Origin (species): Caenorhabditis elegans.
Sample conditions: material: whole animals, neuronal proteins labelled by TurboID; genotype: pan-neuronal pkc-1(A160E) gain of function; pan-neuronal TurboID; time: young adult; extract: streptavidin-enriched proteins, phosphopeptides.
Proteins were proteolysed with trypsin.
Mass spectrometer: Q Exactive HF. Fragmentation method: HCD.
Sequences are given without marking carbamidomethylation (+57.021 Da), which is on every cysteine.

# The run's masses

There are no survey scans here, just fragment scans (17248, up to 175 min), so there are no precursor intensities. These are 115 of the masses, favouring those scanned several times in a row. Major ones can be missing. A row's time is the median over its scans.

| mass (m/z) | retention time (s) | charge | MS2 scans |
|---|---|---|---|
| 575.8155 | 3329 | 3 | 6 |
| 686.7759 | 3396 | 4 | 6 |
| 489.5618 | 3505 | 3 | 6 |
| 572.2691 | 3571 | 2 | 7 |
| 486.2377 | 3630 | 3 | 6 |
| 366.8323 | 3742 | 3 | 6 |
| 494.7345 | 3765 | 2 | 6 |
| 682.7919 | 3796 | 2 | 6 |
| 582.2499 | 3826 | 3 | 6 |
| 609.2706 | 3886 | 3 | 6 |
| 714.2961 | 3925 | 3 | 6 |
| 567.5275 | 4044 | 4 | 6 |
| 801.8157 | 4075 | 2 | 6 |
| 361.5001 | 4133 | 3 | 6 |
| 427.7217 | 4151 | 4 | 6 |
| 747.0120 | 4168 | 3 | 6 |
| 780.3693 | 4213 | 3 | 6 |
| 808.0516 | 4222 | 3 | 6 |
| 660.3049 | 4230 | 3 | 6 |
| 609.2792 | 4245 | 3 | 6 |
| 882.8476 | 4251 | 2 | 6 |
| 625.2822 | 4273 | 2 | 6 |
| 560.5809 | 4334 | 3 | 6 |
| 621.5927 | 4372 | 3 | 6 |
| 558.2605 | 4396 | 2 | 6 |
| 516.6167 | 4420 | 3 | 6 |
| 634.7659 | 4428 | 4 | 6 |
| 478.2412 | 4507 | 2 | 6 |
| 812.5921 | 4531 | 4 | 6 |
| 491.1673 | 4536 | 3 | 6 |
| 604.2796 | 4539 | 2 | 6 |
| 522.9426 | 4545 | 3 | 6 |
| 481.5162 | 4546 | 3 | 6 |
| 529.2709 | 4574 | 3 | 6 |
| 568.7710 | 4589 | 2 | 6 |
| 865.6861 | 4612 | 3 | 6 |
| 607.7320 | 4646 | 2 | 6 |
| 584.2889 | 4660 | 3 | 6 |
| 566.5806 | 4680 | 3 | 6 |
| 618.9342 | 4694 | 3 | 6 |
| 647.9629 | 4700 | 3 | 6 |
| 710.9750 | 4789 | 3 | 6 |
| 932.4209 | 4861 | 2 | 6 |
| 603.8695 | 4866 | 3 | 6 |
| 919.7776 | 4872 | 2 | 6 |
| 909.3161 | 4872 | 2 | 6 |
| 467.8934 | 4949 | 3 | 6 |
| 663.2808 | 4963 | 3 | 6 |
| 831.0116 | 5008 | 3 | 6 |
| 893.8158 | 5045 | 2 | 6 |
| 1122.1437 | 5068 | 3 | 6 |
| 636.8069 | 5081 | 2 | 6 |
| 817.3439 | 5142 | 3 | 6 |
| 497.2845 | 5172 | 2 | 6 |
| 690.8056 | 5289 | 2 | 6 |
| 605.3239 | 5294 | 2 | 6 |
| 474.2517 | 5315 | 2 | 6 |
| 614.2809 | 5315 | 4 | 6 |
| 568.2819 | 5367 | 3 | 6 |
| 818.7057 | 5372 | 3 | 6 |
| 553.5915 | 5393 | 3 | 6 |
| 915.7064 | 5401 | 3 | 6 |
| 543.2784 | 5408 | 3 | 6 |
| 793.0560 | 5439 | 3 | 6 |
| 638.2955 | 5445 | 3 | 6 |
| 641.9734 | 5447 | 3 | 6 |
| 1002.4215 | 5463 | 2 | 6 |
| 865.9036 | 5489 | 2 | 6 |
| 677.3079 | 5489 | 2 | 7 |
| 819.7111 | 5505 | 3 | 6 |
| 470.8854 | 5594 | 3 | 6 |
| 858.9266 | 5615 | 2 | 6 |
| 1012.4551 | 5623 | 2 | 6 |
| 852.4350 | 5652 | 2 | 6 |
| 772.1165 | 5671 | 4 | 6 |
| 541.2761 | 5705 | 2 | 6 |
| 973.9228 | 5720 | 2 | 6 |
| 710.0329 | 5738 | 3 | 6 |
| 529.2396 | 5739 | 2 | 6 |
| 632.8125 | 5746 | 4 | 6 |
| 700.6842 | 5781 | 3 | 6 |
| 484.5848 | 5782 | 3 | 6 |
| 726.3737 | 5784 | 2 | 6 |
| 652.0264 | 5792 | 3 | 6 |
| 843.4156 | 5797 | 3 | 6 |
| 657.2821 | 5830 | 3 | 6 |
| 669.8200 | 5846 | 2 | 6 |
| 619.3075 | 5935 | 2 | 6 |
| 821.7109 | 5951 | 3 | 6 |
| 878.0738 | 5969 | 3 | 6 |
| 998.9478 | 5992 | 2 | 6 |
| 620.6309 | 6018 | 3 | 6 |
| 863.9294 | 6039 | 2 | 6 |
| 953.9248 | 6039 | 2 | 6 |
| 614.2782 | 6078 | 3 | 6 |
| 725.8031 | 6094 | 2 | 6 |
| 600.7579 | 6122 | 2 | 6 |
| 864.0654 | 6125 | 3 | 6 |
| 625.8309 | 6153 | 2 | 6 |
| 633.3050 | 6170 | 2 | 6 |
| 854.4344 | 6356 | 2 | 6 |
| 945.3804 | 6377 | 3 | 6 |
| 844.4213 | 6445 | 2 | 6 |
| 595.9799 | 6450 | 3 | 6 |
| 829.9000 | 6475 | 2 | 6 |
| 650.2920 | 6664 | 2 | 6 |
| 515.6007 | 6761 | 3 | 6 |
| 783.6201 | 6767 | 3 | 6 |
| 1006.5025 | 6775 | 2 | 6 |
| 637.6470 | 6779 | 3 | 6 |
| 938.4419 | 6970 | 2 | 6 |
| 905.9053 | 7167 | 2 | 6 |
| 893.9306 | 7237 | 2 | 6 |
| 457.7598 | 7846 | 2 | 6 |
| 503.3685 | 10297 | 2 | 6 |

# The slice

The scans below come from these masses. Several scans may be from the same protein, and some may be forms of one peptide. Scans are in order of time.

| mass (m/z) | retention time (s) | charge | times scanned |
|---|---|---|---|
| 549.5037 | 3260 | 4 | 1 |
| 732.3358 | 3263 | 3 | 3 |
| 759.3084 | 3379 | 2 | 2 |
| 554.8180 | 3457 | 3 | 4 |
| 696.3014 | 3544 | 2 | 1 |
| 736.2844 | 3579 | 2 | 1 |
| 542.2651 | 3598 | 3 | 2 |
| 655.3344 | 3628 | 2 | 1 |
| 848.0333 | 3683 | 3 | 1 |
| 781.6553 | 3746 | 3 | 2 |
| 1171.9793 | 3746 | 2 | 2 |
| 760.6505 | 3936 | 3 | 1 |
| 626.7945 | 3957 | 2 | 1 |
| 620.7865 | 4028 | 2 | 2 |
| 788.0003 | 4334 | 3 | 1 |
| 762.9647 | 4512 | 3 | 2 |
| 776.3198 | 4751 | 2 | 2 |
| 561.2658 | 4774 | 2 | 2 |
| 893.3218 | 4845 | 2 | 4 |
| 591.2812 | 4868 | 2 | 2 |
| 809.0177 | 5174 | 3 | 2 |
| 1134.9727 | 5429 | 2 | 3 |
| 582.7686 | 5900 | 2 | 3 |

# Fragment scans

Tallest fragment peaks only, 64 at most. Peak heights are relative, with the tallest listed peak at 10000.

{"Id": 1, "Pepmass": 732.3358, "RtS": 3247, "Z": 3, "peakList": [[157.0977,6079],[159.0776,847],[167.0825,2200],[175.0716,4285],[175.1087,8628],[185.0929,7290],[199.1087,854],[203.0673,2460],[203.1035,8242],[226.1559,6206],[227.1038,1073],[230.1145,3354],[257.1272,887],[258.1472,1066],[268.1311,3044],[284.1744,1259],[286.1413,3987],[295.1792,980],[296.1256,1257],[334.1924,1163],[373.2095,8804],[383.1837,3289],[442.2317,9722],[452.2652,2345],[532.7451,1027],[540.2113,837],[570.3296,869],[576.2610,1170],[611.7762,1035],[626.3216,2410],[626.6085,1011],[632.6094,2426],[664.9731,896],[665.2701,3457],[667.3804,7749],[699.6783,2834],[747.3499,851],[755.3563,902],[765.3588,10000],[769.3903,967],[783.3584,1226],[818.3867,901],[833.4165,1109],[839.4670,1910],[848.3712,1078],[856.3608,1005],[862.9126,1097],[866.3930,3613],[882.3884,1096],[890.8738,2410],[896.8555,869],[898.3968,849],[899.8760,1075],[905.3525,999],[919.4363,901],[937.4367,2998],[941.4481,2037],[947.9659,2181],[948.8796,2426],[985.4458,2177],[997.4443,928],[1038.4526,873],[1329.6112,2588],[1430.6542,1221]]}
Peptide call: TTTQQAHASSSSAATPKS(ph)PEK
Reliability: 0.90
Protein: Putative actin-binding protein UNC-115 (unc-115, O77133)
Ions assigned:
y6: 765.3588
y4-H3PO4: 442.2317
y3: 373.2095
a2: 175.1087
b2: 203.1035
y6-H3PO4: 667.3804
b2-H2O: 185.0929
PK internal: 226.1559
SS internal: 175.0716
b3-H2O: 286.1413
y7: 866.3930
TQ internal: 230.1145
y6++: 383.1837
y8: 937.4367
precursor-H3PO4+++: 699.6783
b14: 1329.6112
y19-H3PO4++: 947.9659
y8-H3PO4: 839.4670
b15: 1430.6542
y6-H3PO4++: 334.1924
y17-H3PO4++: 833.4165
b18-H3PO4++: 862.9126
y17++: 882.3884
PE internal: 227.1038
y2-H2O: 258.1472
y16-H3PO4++: 769.3903
b16-H2O++: 755.3563
y16++: 818.3867
y8-H2O: 919.4363
y19+++: 664.9731
QQ internal: 257.1272
y5-H3PO4: 570.3296
TP internal: 199.1087
y6-H2O: 747.3499
AS internal: 159.0776
y4: 540.2113

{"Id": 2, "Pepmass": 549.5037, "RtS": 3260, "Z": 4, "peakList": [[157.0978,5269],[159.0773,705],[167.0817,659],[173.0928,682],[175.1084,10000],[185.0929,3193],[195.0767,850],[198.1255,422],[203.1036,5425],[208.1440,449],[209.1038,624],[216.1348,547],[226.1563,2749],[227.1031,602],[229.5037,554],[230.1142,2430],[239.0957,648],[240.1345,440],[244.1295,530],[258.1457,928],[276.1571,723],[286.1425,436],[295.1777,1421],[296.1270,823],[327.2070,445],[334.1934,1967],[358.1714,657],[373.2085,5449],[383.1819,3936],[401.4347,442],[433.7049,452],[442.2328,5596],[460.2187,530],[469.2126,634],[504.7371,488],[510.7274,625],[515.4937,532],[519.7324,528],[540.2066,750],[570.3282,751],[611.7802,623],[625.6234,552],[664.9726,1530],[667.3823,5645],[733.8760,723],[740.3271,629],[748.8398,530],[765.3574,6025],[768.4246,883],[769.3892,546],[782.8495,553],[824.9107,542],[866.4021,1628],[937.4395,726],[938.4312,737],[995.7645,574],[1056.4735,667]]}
Same neutral mass as scan 1, in a different charge state and at about the same time. Recurring here: scan 1's b2, y3, y4, y6, y6++, y7, y8 and y19+++.
Peptide call: TTTQQAHASSSSAATPKS(ph)PEK
Reliability: 0.99
Protein: Putative actin-binding protein UNC-115 (unc-115, O77133)
Ions assigned:
a2: 175.1084
y6: 765.3574
y6-H3PO4: 667.3823
y4-H3PO4: 442.2328
y3: 373.2085
b2: 203.1036
y6++: 383.1819
b2-H2O: 185.0929
PK internal: 226.1563
TQ internal: 230.1142
y6-H3PO4++: 334.1934
y7: 866.4021
y19+++: 664.9726
y2-H2O: 258.1457
y7-H3PO4: 768.4246
y5-H3PO4: 570.3282
y4: 540.2066
y8: 937.4395
y2: 276.1571
AS internal: 159.0773
AT internal: 173.0928
TQQ internal: 358.1714
AH internal: 209.1038
PE internal: 227.1031
y15++: 782.8495
y16-H3PO4++: 769.3892
AAT internal: 244.1295
y8-H2O++: 460.2187
y9++: 504.7371
y7++: 433.7049
b3-H2O: 286.1425

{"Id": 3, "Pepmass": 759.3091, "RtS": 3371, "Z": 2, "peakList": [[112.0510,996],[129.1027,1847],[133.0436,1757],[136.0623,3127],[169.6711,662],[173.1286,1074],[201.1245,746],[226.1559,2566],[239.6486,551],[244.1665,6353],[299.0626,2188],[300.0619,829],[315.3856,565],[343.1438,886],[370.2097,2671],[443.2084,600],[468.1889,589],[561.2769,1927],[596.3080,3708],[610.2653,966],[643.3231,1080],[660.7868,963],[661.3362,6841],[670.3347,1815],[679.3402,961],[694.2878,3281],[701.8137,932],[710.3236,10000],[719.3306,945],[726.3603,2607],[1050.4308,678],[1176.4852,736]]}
Peptide call: VTCGPKT(ph)PEGS(ph)PK
Reliability: 0.99
Protein: ELM2 domain-containing protein (CELE_F18E9.1, Q19571)
Ions assigned:
precursor-H3PO4++: 710.3236
y2: 244.1665
y6-H3PO4: 596.3080
y6: 694.2878
y4-H3PO4: 370.2097
b7-H3PO4: 726.3603
y2-H2O: 226.1559
y1-H2O: 129.1027
immonium C(cam): 133.0436
b6: 643.3231
a2: 173.1286
y11-H3PO4++: 610.2653
y12-H3PO4++: 660.7868
b3-H2O: 343.1438
b2: 201.1245
b11-H3PO4: 1176.4852
b9: 1050.4308
CGPK internal: 443.2084
y4: 468.1889

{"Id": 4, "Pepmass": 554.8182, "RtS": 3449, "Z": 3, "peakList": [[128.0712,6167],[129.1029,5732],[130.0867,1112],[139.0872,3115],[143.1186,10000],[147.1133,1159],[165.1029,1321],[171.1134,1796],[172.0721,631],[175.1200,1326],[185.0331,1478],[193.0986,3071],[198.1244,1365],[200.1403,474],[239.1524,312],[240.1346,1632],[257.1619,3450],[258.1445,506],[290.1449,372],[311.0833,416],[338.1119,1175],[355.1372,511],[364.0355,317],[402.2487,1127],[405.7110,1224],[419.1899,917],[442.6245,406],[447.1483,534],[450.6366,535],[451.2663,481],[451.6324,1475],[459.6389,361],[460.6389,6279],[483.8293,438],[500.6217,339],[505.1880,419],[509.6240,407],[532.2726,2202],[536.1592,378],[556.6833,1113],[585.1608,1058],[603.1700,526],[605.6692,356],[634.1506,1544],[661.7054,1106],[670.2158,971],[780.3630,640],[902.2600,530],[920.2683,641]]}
Peptide call: none found

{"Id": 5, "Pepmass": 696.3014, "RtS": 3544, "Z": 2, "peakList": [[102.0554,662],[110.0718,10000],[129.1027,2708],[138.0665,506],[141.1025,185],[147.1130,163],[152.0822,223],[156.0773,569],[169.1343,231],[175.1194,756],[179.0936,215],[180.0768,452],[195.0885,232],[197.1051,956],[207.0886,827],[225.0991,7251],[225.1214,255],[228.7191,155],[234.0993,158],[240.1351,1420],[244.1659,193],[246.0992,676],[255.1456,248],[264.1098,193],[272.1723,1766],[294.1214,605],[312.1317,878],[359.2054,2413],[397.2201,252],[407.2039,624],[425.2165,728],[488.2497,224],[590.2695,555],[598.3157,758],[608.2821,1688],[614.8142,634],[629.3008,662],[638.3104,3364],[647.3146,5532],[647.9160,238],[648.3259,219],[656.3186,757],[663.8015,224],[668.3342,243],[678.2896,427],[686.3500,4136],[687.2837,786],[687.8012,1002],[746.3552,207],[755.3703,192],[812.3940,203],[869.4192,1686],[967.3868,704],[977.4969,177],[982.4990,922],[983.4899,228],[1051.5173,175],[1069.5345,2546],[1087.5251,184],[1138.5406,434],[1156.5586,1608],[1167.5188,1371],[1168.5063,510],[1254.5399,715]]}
Peptide call: HSSLGGS(ph)PTESPR
Reliability: 0.99
Protein: Serine/threonine kinase SAD-1 (sad-1, Q19469)
Ions assigned:
immonium H: 110.0718
b2: 225.0991
precursor-H3PO4++: 647.3146
y6: 686.3500
y11-H3PO4: 1069.5345
y3: 359.2054
y2: 272.1723
b7-H3PO4: 608.2821
y9-H3PO4: 869.4192
y12-H3PO4: 1156.5586
y11: 1167.5188
a2: 197.1051
y10-H3PO4: 982.4990
b3: 312.1317
b2-H2O: 207.0886
y1: 175.1194
b4: 425.2165
y12: 1254.5399
y9: 967.3868
immonium E: 102.0554
b4-H2O: 407.2039
b3-H2O: 294.1214
a4: 397.2201
y2-NH3: 255.1456
y6-H2O: 668.3342
y4: 488.2497
y8-H3PO4: 812.3940
y7-H3PO4: 755.3703

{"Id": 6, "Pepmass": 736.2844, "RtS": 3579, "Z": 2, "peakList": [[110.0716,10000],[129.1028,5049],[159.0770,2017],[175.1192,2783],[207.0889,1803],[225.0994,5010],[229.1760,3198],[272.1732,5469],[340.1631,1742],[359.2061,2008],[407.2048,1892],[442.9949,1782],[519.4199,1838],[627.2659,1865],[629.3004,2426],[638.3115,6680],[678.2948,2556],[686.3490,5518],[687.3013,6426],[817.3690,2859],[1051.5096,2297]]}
Compared with scan 5, this peptide measures about 79.97 Da heavier. Recurring here: that scan's b2, y1, y2, y3 and y6.
Peptide call: HSS(ph)LGGS(ph)PTESPR
Reliability: 0.85
Competing matches: HS(ph)SLGGS(ph)PTESPR, 0.10
Protein: Serine/threonine kinase SAD-1 (sad-1, Q19469)
Ions assigned, assuming the first:
immonium H: 110.0716
precursor-H3PO4++: 687.3013
y6: 686.3490
y2: 272.1732
b2: 225.0994
y1: 175.1192
y3: 359.2061
b4-H3PO4: 407.2048
b2-H2O: 207.0889

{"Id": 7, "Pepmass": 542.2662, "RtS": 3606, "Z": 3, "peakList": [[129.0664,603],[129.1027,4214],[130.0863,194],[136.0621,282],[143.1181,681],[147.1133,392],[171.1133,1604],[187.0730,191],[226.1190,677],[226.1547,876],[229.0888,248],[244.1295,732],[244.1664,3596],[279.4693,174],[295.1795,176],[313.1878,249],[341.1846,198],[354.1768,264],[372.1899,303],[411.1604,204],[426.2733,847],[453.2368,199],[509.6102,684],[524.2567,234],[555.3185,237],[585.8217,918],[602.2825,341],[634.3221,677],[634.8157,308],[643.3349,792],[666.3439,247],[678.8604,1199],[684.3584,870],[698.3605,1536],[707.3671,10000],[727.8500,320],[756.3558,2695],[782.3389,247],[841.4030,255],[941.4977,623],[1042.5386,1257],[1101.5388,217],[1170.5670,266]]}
Peptide call: IGADKTEKEEIS(ph)PK
Reliability: 0.99
Protein: Uncharacterized protein (CELE_Y53C10A.6, A5HWA4)
Ions assigned:
y13-H3PO4++: 707.3671
y1-H2O: 129.1027
y2: 244.1664
y13++: 756.3558
b2: 171.1133
y9-H3PO4: 1042.5386
y12-H3PO4++: 678.8604
y10-H3PO4++: 585.8217
y2-H2O: 226.1547
y6-H3PO4: 684.3584
y4-H3PO4: 426.2733
y11-H3PO4++: 643.3349
DK internal: 244.1295
precursor-H3PO4+++: 509.6102
a2: 143.1181
y8-H3PO4: 941.4977
GA internal: 129.0664
y1: 147.1133
y12++: 727.8500
y10++: 634.8157
GADK internal: 372.1899
y3-H3PO4: 313.1878
y6: 782.3389
y5-H3PO4: 555.3185
y4: 524.2567
b10: 1101.5388
y3: 411.1604
y1-NH3: 130.0863
AD internal: 187.0730

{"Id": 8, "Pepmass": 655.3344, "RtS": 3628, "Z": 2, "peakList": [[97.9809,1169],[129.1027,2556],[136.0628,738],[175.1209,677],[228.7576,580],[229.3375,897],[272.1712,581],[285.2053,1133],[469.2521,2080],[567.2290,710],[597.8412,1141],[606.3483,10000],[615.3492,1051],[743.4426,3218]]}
Peptide call: RKS(ph)DPGTLTVR
Reliability: 0.90
Protein: SAX-2 (sax-2, Q5UBX5)
Ions assigned:
precursor-H3PO4++: 606.3483
y7: 743.4426
b4-H3PO4: 469.2521
b2: 285.2053
b4: 567.2290
y1: 175.1209

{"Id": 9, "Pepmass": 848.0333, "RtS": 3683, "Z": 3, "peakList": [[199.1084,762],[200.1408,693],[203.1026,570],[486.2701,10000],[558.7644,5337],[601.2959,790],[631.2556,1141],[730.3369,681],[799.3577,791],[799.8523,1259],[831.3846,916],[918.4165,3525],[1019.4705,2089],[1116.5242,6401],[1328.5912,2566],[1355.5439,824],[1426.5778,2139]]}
Peptide call: AKVATTAEDS(ph)DGEAPTSTEDPQNK
Reliability: 0.40
Competing matches: AKVAT(ph)TAEDSDGEAPTSTEDPQNK, 0.25; AKVATT(ph)AEDSDGEAPTSTEDPQNK, 0.25
Protein: Small-subunit processome (CELE_F27C1.6, P91280)
Ions assigned, assuming the first:
y4: 486.2701
y10: 1116.5242
y10++: 558.7644
y8: 918.4165
b14-H3PO4: 1328.5912
b14: 1426.5778
y9: 1019.4705
PTSTED internal: 631.2556
y7: 831.3846
b13: 1355.5439
y5: 601.2959
PT internal: 199.1084
b2: 200.1408
y6: 730.3369
TT internal: 203.1026

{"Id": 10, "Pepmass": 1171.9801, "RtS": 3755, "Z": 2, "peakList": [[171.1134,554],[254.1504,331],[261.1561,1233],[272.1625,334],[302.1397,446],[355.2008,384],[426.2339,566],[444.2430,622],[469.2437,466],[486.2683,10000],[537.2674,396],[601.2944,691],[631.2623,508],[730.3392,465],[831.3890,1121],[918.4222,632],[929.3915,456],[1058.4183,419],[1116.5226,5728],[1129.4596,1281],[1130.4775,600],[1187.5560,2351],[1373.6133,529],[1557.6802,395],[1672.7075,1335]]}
Peptide call: VATTAEDS(ph)DGEAPTSTEDPQNK
Reliability: 0.98
Protein: Small-subunit processome (CELE_F27C1.6, P91280)
Ions assigned:
y4: 486.2683
y10: 1116.5226
y11: 1187.5560
y16-H3PO4: 1672.7075
b12-H3PO4: 1129.4596
y2: 261.1561
y7: 831.3890
y5: 601.2944
y8: 918.4222
b5: 444.2430
b5-H2O: 426.2339
b2: 171.1134
y13: 1373.6133
PTSTED internal: 631.2623
y4-NH3: 469.2437
y6: 730.3392
b10-H3PO4: 929.3915
b11-H3PO4: 1058.4183
y15-H3PO4: 1557.6802
b4-H2O: 355.2008
b3: 272.1625
b3-H2O: 254.1504

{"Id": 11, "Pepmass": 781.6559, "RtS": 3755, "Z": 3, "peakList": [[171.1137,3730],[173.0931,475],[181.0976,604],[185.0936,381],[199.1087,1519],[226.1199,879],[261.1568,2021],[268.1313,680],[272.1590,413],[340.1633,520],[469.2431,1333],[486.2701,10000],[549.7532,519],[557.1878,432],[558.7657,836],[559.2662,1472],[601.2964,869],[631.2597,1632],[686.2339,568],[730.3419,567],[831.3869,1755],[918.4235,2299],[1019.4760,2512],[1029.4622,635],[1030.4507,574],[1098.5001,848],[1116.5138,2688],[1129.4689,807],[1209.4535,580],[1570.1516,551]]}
The same neutral mass as scan 10, in a different charge state and at about the same time. Recurring here: that scan's b3, y2, y4, y5, y6, y7, y8 and y10.
Peptide call: VATTAEDS(ph)DGEAPTSTEDPQNK
Reliability: 0.55
Competing matches: VATT(ph)AEDSDGEAPTSTEDPQNK, 0.25; VAT(ph)TAEDSDGEAPTSTEDPQNK, 0.10
Protein: Small-subunit processome (CELE_F27C1.6, P91280)
Ions assigned, assuming the first:
y4: 486.2701
b2: 171.1137
y10: 1116.5138
y9: 1019.4760
y8: 918.4235
y2: 261.1568
y7: 831.3869
PTSTED internal: 631.2597
PT internal: 199.1087
y4-NH3: 469.2431
PQ internal: 226.1199
y5: 601.2964
y10-H2O: 1098.5001
y10++: 558.7657
b12-H3PO4: 1129.4689
PT-H2O internal: 181.0976
y6: 730.3419
PQN internal: 340.1633
y10-H2O++: 549.7532
AT internal: 173.0931
b3: 272.1590

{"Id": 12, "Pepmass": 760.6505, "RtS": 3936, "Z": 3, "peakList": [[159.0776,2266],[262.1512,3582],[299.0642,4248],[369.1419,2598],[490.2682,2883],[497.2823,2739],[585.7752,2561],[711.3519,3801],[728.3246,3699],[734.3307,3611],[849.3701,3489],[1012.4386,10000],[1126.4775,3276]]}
Peptide call: ASIDDRS(ph)SNKNYDEDVESR
Reliability: 0.40
Competing matches: ASIDDRSS(ph)NKNYDEDVESR, 0.40; AS(ph)IDDRSSNKNYDEDVESR, 0.05
Protein: BTB domain-containing protein (kvs-5, U4PLR3)
Ions assigned, assuming the first:
y8: 1012.4386
y12++: 728.3246
y6: 734.3307
y2: 262.1512
y7: 849.3701
y9: 1126.4775
y4: 490.2682
b11-H3PO4++: 585.7752
b2: 159.0776

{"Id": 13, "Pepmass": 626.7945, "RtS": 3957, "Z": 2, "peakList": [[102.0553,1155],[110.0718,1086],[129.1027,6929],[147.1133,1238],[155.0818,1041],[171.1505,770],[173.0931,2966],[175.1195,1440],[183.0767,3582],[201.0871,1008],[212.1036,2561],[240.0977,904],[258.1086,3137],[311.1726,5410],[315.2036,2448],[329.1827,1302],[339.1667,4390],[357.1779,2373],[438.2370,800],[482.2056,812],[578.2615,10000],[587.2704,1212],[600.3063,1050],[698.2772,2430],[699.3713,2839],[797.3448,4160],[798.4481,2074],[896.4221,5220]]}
Peptide call: EAGVVVTDS(ph)PAK
Reliability: 0.95
Competing matches: EAGVVVT(ph)DSPAK, 0.05
Protein: Succinate--CoA ligase [ADP/GDP-forming] subunit alpha, mitochondrial (sucl-1, P53596)
Ions assigned, assuming the first:
y1-H2O: 129.1027
y8: 896.4221
b4-H2O: 339.1667
y7: 797.3448
b2-H2O: 183.0767
b3: 258.1086
a2: 173.0931
y7-H3PO4: 699.3713
y3: 315.2036
y6: 698.2772
b4: 357.1779
y8-H3PO4: 798.4481
a4: 329.1827
y1: 147.1133
a1: 102.0553
y6-H3PO4: 600.3063
b2: 201.0871
b3-H2O: 240.0977
y4: 482.2056
b5-H2O: 438.2370

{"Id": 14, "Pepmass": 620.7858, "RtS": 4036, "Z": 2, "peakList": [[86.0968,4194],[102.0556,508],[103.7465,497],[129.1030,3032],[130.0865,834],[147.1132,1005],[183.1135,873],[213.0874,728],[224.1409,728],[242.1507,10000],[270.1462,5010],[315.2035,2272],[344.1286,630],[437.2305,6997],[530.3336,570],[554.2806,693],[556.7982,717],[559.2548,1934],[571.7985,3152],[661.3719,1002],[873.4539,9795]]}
Peptide call: S(ph)SLPDMSKPAK
Reliability: 0.50
Competing matches: SS(ph)LPDMSKPAK, 0.50
Protein: Putative actin-binding protein UNC-115 (unc-115, O77133)
Ions assigned, assuming the first:
y8: 873.4539
y8++: 437.2305
b3-H3PO4: 270.1462
immonium L/I: 86.0968
precursor-H3PO4++: 571.7985
y1-H2O: 129.1030
y3: 315.2035
PDMSK internal: 559.2548
y1: 147.1132
y6: 661.3719
y1-NH3: 130.0865
PD internal: 213.0874
PDM internal: 344.1286
y5: 530.3336

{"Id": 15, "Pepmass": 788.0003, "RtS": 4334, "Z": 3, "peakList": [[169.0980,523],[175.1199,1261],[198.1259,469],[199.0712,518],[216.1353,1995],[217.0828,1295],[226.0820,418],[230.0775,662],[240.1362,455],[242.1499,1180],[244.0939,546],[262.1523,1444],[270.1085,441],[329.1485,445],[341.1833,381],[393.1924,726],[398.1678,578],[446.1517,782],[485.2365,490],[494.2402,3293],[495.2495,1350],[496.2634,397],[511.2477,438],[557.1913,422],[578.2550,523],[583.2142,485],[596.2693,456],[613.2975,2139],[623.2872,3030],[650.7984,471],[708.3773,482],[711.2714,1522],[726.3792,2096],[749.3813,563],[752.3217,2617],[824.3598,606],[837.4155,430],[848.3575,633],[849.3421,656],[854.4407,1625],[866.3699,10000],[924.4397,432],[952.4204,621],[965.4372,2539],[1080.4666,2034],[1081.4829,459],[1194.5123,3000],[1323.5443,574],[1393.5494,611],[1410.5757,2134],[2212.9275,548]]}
Peptide call: SKS(ph)AEQLQSENDVNEETMSR
Reliability: 0.95
Protein: SAX-2 (sax-2, Q5UBX5)
Ions assigned:
y7: 866.3699
y4: 494.2402
y5: 623.2872
y10: 1194.5123
y6: 752.3217
y8: 965.4372
b6-H3PO4: 613.2975
y12: 1410.5757
b7-H3PO4: 726.3792
y9: 1080.4666
b2: 216.1353
b8-H3PO4: 854.4407
b6: 711.2714
y2: 262.1523
SE internal: 217.0828
y1: 175.1199
QL internal: 242.1499
SEND internal: 446.1517
y3: 393.1924
ND internal: 230.0775
y7-NH3: 849.3421
y7-H2O: 848.3575
b8: 952.4204
y12-NH3: 1393.5494
b7: 824.3598
y11: 1323.5443
EN internal: 244.0939
SE-H2O internal: 199.0712
b5-H3PO4: 485.2365
b5: 583.2142
b2-H2O: 198.1259
AEQ internal: 329.1485
EN-H2O internal: 226.0820

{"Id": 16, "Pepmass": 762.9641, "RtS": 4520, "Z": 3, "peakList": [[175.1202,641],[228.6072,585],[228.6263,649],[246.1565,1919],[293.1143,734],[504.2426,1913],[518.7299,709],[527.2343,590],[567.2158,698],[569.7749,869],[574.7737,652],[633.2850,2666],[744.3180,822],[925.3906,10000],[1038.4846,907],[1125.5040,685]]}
Peptide call: SS(ph)HSSKS(ph)VDSSIYEEEEAR
Reliability: 0.05
Competing matches: SSHS(ph)SKS(ph)VDSSIYEEEEAR, 0.05; SS(ph)HS(ph)SKSVDSSIYEEEEAR, 0.05; SSHS(ph)S(ph)KSVDSSIYEEEEAR, 0.05
Protein: G domain-containing protein (C18B2.5, H2KYV3), if the peptide is right
Ions assigned, assuming the first:
y7: 925.3906
y5: 633.2850
y2: 246.1565
y4: 504.2426
y8: 1038.4846
y6-H2O: 744.3180
YE internal: 293.1143
y9: 1125.5040
y1: 175.1202

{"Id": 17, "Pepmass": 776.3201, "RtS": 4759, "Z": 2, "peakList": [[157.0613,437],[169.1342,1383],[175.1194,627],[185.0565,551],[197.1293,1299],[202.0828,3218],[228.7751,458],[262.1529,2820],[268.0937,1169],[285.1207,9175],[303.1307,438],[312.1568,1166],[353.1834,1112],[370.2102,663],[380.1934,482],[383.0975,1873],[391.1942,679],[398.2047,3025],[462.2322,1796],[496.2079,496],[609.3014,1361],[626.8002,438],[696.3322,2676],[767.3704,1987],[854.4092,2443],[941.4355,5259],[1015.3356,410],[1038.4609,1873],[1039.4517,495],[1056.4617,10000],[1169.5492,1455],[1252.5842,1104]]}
Peptide call: SNT(ph)IDSSASFAESR
Reliability: 0.99
Protein: G domain-containing protein (C18B2.5, H2KYV3)
Ions assigned:
y10: 1056.4617
b3-H3PO4: 285.1207
y9: 941.4355
b2: 202.0828
b4-H3PO4: 398.2047
y2: 262.1529
y6: 696.3322
y8: 854.4092
y7: 767.3704
b3: 383.0975
y10-H2O: 1038.4609
y4: 462.2322
y11: 1169.5492
y5: 609.3014
y12-H3PO4: 1252.5842
y3: 391.1942
y1: 175.1194
b2-NH3: 185.0565
y12-H3PO4++: 626.8002

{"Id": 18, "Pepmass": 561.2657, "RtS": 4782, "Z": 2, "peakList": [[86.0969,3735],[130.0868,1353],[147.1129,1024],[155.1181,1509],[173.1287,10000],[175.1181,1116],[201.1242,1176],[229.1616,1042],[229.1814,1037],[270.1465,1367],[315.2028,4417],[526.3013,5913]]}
Peptide call: SLS(ph)LDPNPAK
Reliability: 0.80
Competing matches: S(ph)LSLDPNPAK, 0.15
Protein: Integrator complex subunit 11 (ints-11, Q9U3K2)
Ions assigned, assuming the first:
a2: 173.1287
y5: 526.3013
y3: 315.2028
immonium L/I: 86.0969
b3-H3PO4: 270.1465
y1-NH3: 130.0868
b2: 201.1242
y1: 147.1129

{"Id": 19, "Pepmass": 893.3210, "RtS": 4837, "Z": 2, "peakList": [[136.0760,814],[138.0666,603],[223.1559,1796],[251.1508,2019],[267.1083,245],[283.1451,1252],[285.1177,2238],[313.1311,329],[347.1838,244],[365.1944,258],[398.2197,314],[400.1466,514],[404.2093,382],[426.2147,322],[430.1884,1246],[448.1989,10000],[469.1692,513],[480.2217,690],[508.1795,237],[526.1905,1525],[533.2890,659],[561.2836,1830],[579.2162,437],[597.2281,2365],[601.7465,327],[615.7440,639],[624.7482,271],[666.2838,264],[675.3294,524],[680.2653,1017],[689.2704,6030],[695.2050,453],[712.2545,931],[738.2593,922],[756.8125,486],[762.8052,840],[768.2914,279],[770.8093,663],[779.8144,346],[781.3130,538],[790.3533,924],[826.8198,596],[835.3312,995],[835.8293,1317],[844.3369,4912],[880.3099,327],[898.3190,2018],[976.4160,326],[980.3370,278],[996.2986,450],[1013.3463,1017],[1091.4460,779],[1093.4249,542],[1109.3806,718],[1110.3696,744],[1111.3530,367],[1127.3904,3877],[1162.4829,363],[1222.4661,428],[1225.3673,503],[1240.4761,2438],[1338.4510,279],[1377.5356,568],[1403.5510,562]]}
Peptide call: YFHINDGEDAGS(ph)DHE
Reliability: 0.99
Protein: Large ribosomal subunit protein eL22 (rpl-22, P52819)
Ions assigned:
b3: 448.1989
y13-H3PO4++: 689.2704
precursor-H3PO4++: 844.3369
y11-H3PO4: 1127.3904
y12-H3PO4: 1240.4761
y6-H3PO4: 597.2281
y2: 285.1177
HI internal: 251.1508
y9-H3PO4: 898.3190
b4: 561.2836
HI-CO internal: 223.1559
y5-H3PO4: 526.1905
a2: 283.1451
b3-H2O: 430.1884
y10-H3PO4: 1013.3463
y7-H3PO4: 712.2545
b6: 790.3533
y13++: 738.2593
y14-H3PO4++: 762.8052
immonium Y: 136.0760
b9: 1091.4460
HIND internal: 480.2217
b14-H3PO4++: 770.8093
a4: 533.2890
y13-H3PO4: 1377.5356
b13-H3PO4: 1403.5510
b5: 675.3294
y3: 400.1466
y4-H3PO4: 469.1692
y11: 1225.3673
y6: 695.2050
y9: 996.2986
b10: 1162.4829
b11-NH3++: 601.7465
b8: 976.4160
FHI internal: 398.2197
y12: 1338.4510
HIN internal: 365.1944
y2-H2O: 267.1083

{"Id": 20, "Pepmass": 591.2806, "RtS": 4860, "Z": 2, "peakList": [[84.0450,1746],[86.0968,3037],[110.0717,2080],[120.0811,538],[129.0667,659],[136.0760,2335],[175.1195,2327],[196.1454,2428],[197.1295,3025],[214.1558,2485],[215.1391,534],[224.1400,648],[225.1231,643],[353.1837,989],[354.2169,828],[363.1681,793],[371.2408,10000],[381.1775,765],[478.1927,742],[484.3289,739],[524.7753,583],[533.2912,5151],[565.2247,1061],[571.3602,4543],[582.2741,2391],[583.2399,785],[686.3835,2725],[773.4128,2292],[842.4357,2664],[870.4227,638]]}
Peptide call: QLS(ph)SDSLPVR
Reliability: 0.95
Protein: Regulator of G-protein signaling 7 (eat-16, O17589)
Ions assigned:
y3: 371.2408
y5: 571.3602
immonium L/I: 86.0968
PV internal: 197.1295
y6: 686.3835
y8-H3PO4: 842.4357
a2: 214.1558
precursor-H2O++: 582.2741
y1: 175.1195
y7: 773.4128
immonium Q-NH3: 84.0450
y3-NH3: 354.2169
y4: 484.3289
b2-H2O: 224.1400
b2-NH3: 225.1231

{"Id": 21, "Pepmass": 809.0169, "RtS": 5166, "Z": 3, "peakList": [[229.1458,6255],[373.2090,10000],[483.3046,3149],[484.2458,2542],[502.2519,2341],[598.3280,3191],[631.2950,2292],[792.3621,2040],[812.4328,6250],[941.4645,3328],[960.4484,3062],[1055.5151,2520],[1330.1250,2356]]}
Peptide call: RNIVDVDEGGNS(ph)ESELEEPEK
Reliability: 0.90
Competing matches: RNIVDVDEGGNSES(ph)ELEEPEK, 0.10
Protein: Importin subunit alpha-2 (ima-2, P91276)
Ions assigned, assuming the first:
y3: 373.2090
b7: 812.4328
b8: 941.4645
b5: 598.3280
b4: 483.3046
y8: 960.4484
y4-H2O: 484.2458
b10: 1055.5151
y4: 502.2519
y5: 631.2950

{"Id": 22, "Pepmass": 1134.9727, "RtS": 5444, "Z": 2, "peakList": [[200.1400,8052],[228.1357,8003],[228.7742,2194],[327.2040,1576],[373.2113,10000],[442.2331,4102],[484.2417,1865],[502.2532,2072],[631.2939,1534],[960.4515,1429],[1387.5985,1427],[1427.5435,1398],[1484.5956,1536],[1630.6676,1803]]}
Relative to scan 21, the neutral mass is about 156.10 Da lighter. Shared peaks include scan 21's y3, y4, y5 and y8. Moved by the same mass: that scan's b4 to 327.2040 (b3 here), b5 to 442.2331 (b4 here).
Peptide call: NIVDVDEGGNS(ph)ESELEEPEK
Reliability: 0.85
Competing matches: NIVDVDEGGNSES(ph)ELEEPEK, 0.10
Protein: Importin subunit alpha-2 (ima-2, P91276)
Ions assigned, assuming the first:
y3: 373.2113
a2: 200.1400
b2: 228.1357
b4: 442.2331
y4: 502.2532
y4-H2O: 484.2417
y15-H3PO4: 1630.6676
b3: 327.2040
y13: 1484.5956
y5: 631.2939
y8: 960.4515
y12: 1427.5435

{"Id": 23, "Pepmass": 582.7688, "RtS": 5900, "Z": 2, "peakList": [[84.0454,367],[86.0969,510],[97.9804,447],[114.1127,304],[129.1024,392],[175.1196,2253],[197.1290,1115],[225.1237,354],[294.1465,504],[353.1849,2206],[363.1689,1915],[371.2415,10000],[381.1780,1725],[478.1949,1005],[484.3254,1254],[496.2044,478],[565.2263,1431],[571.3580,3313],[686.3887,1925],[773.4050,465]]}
Relative to scan 20, the neutral mass is about 17.02 Da lighter. The peaks in common include that scan's y1, y3, y4, y5 and y6.
Peptide call: (pyro)-QLS(ph)SDSLPVR
Reliability: 0.95
Competing matches: (pyro)-QLSS(ph)DSLPVR, 0.05
Protein: Regulator of G-protein signaling 7 (eat-16, O17589)
Ions assigned, assuming the first:
y3: 371.2415
y5: 571.3580
y1: 175.1196
y6: 686.3887
b4-H3PO4: 381.1780
y4: 484.3254
a2: 197.1290
immonium L/I: 86.0969
b3-H3PO4: 294.1465
b5-H3PO4: 496.2044
a1: 84.0454
b2: 225.1237

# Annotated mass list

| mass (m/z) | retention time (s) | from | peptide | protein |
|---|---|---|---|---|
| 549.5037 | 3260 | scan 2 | TTTQQAHASSSSAATPKS(ph)PEK | unc-115 |
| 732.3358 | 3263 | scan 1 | TTTQQAHASSSSAATPKS(ph)PEK | unc-115 |
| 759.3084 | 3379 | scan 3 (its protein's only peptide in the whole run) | VTCGPKT(ph)PEGS(ph)PK | ELM2 domain-containing protein (Q19571) (rests on one peptide) |
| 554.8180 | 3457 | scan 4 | no label | - |
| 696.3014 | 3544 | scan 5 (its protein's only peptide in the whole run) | HSSLGGS(ph)PTESPR | sad-1 (rests on one peptide) |
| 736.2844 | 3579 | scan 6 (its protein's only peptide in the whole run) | HSS(ph)LGGS(ph)PTESPR (site uncertain) | sad-1 (rests on one peptide) |
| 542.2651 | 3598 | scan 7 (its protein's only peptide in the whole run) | IGADKTEKEEIS(ph)PK | Uncharacterized protein (A5HWA4) (rests on one peptide) |
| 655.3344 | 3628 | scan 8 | RKS(ph)DPGTLTVR | sax-2 |
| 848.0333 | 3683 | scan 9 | AKVATTAEDS(ph)DGEAPTSTEDPQNK (site uncertain) | Small-subunit processome (P91280) |
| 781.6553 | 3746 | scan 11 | VATTAEDS(ph)DGEAPTSTEDPQNK (site uncertain) | Small-subunit processome (P91280) |
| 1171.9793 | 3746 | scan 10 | VATTAEDS(ph)DGEAPTSTEDPQNK | Small-subunit processome (P91280) |
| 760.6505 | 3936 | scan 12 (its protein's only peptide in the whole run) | ASIDDRS(ph)SNKNYDEDVESR (site uncertain) | kvs-5 (rests on one peptide) |
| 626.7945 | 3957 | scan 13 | EAGVVVTDS(ph)PAK (site uncertain) | sucl-1 |
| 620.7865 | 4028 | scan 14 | S(ph)SLPDMSKPAK (site uncertain) | unc-115 |
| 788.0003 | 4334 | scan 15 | SKS(ph)AEQLQSENDVNEETMSR | sax-2 |
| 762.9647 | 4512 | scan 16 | SS(ph)HSSKS(ph)VDSSIYEEEEAR (only a guess) | C18B2.5, if the peptide is right |
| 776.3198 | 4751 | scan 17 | SNT(ph)IDSSASFAESR | C18B2.5 |
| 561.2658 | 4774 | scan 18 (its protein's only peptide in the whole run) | SLS(ph)LDPNPAK (site uncertain) | ints-11 (rests on one peptide) |
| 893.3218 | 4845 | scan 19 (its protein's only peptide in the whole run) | YFHINDGEDAGS(ph)DHE | rpl-22 (rests on one peptide) |
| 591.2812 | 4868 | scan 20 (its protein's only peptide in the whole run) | QLS(ph)SDSLPVR | eat-16 (rests on one peptide) |
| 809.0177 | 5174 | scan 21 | RNIVDVDEGGNS(ph)ESELEEPEK (site uncertain) | ima-2 |
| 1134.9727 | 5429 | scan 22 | NIVDVDEGGNS(ph)ESELEEPEK (site uncertain) | ima-2 |
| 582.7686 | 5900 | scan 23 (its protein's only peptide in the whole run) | (pyro)-QLS(ph)SDSLPVR (site uncertain) | eat-16 (rests on one peptide) |

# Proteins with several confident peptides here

- Scans 1, 2 and 14: 2 peptides of Putative actin-binding protein UNC-115 (unc-115, O77133). These scans cover residues 82-102 and 568-578 of its 639 residues.
- Scans 8 and 15: 2 peptides of SAX-2 (sax-2, Q5UBX5). These scans cover residues 13-23 and 1951-1970 of its 2914 residues.
- Scans 9, 10 and 11: 2 peptides of Small-subunit processome (CELE_F27C1.6, P91280). These scans cover residues 291-314 of its 647 residues.
- Scans 21 and 22: 2 peptides of Importin subunit alpha-2 (ima-2, P91276). These scans cover residues 58-78 of its 531 residues.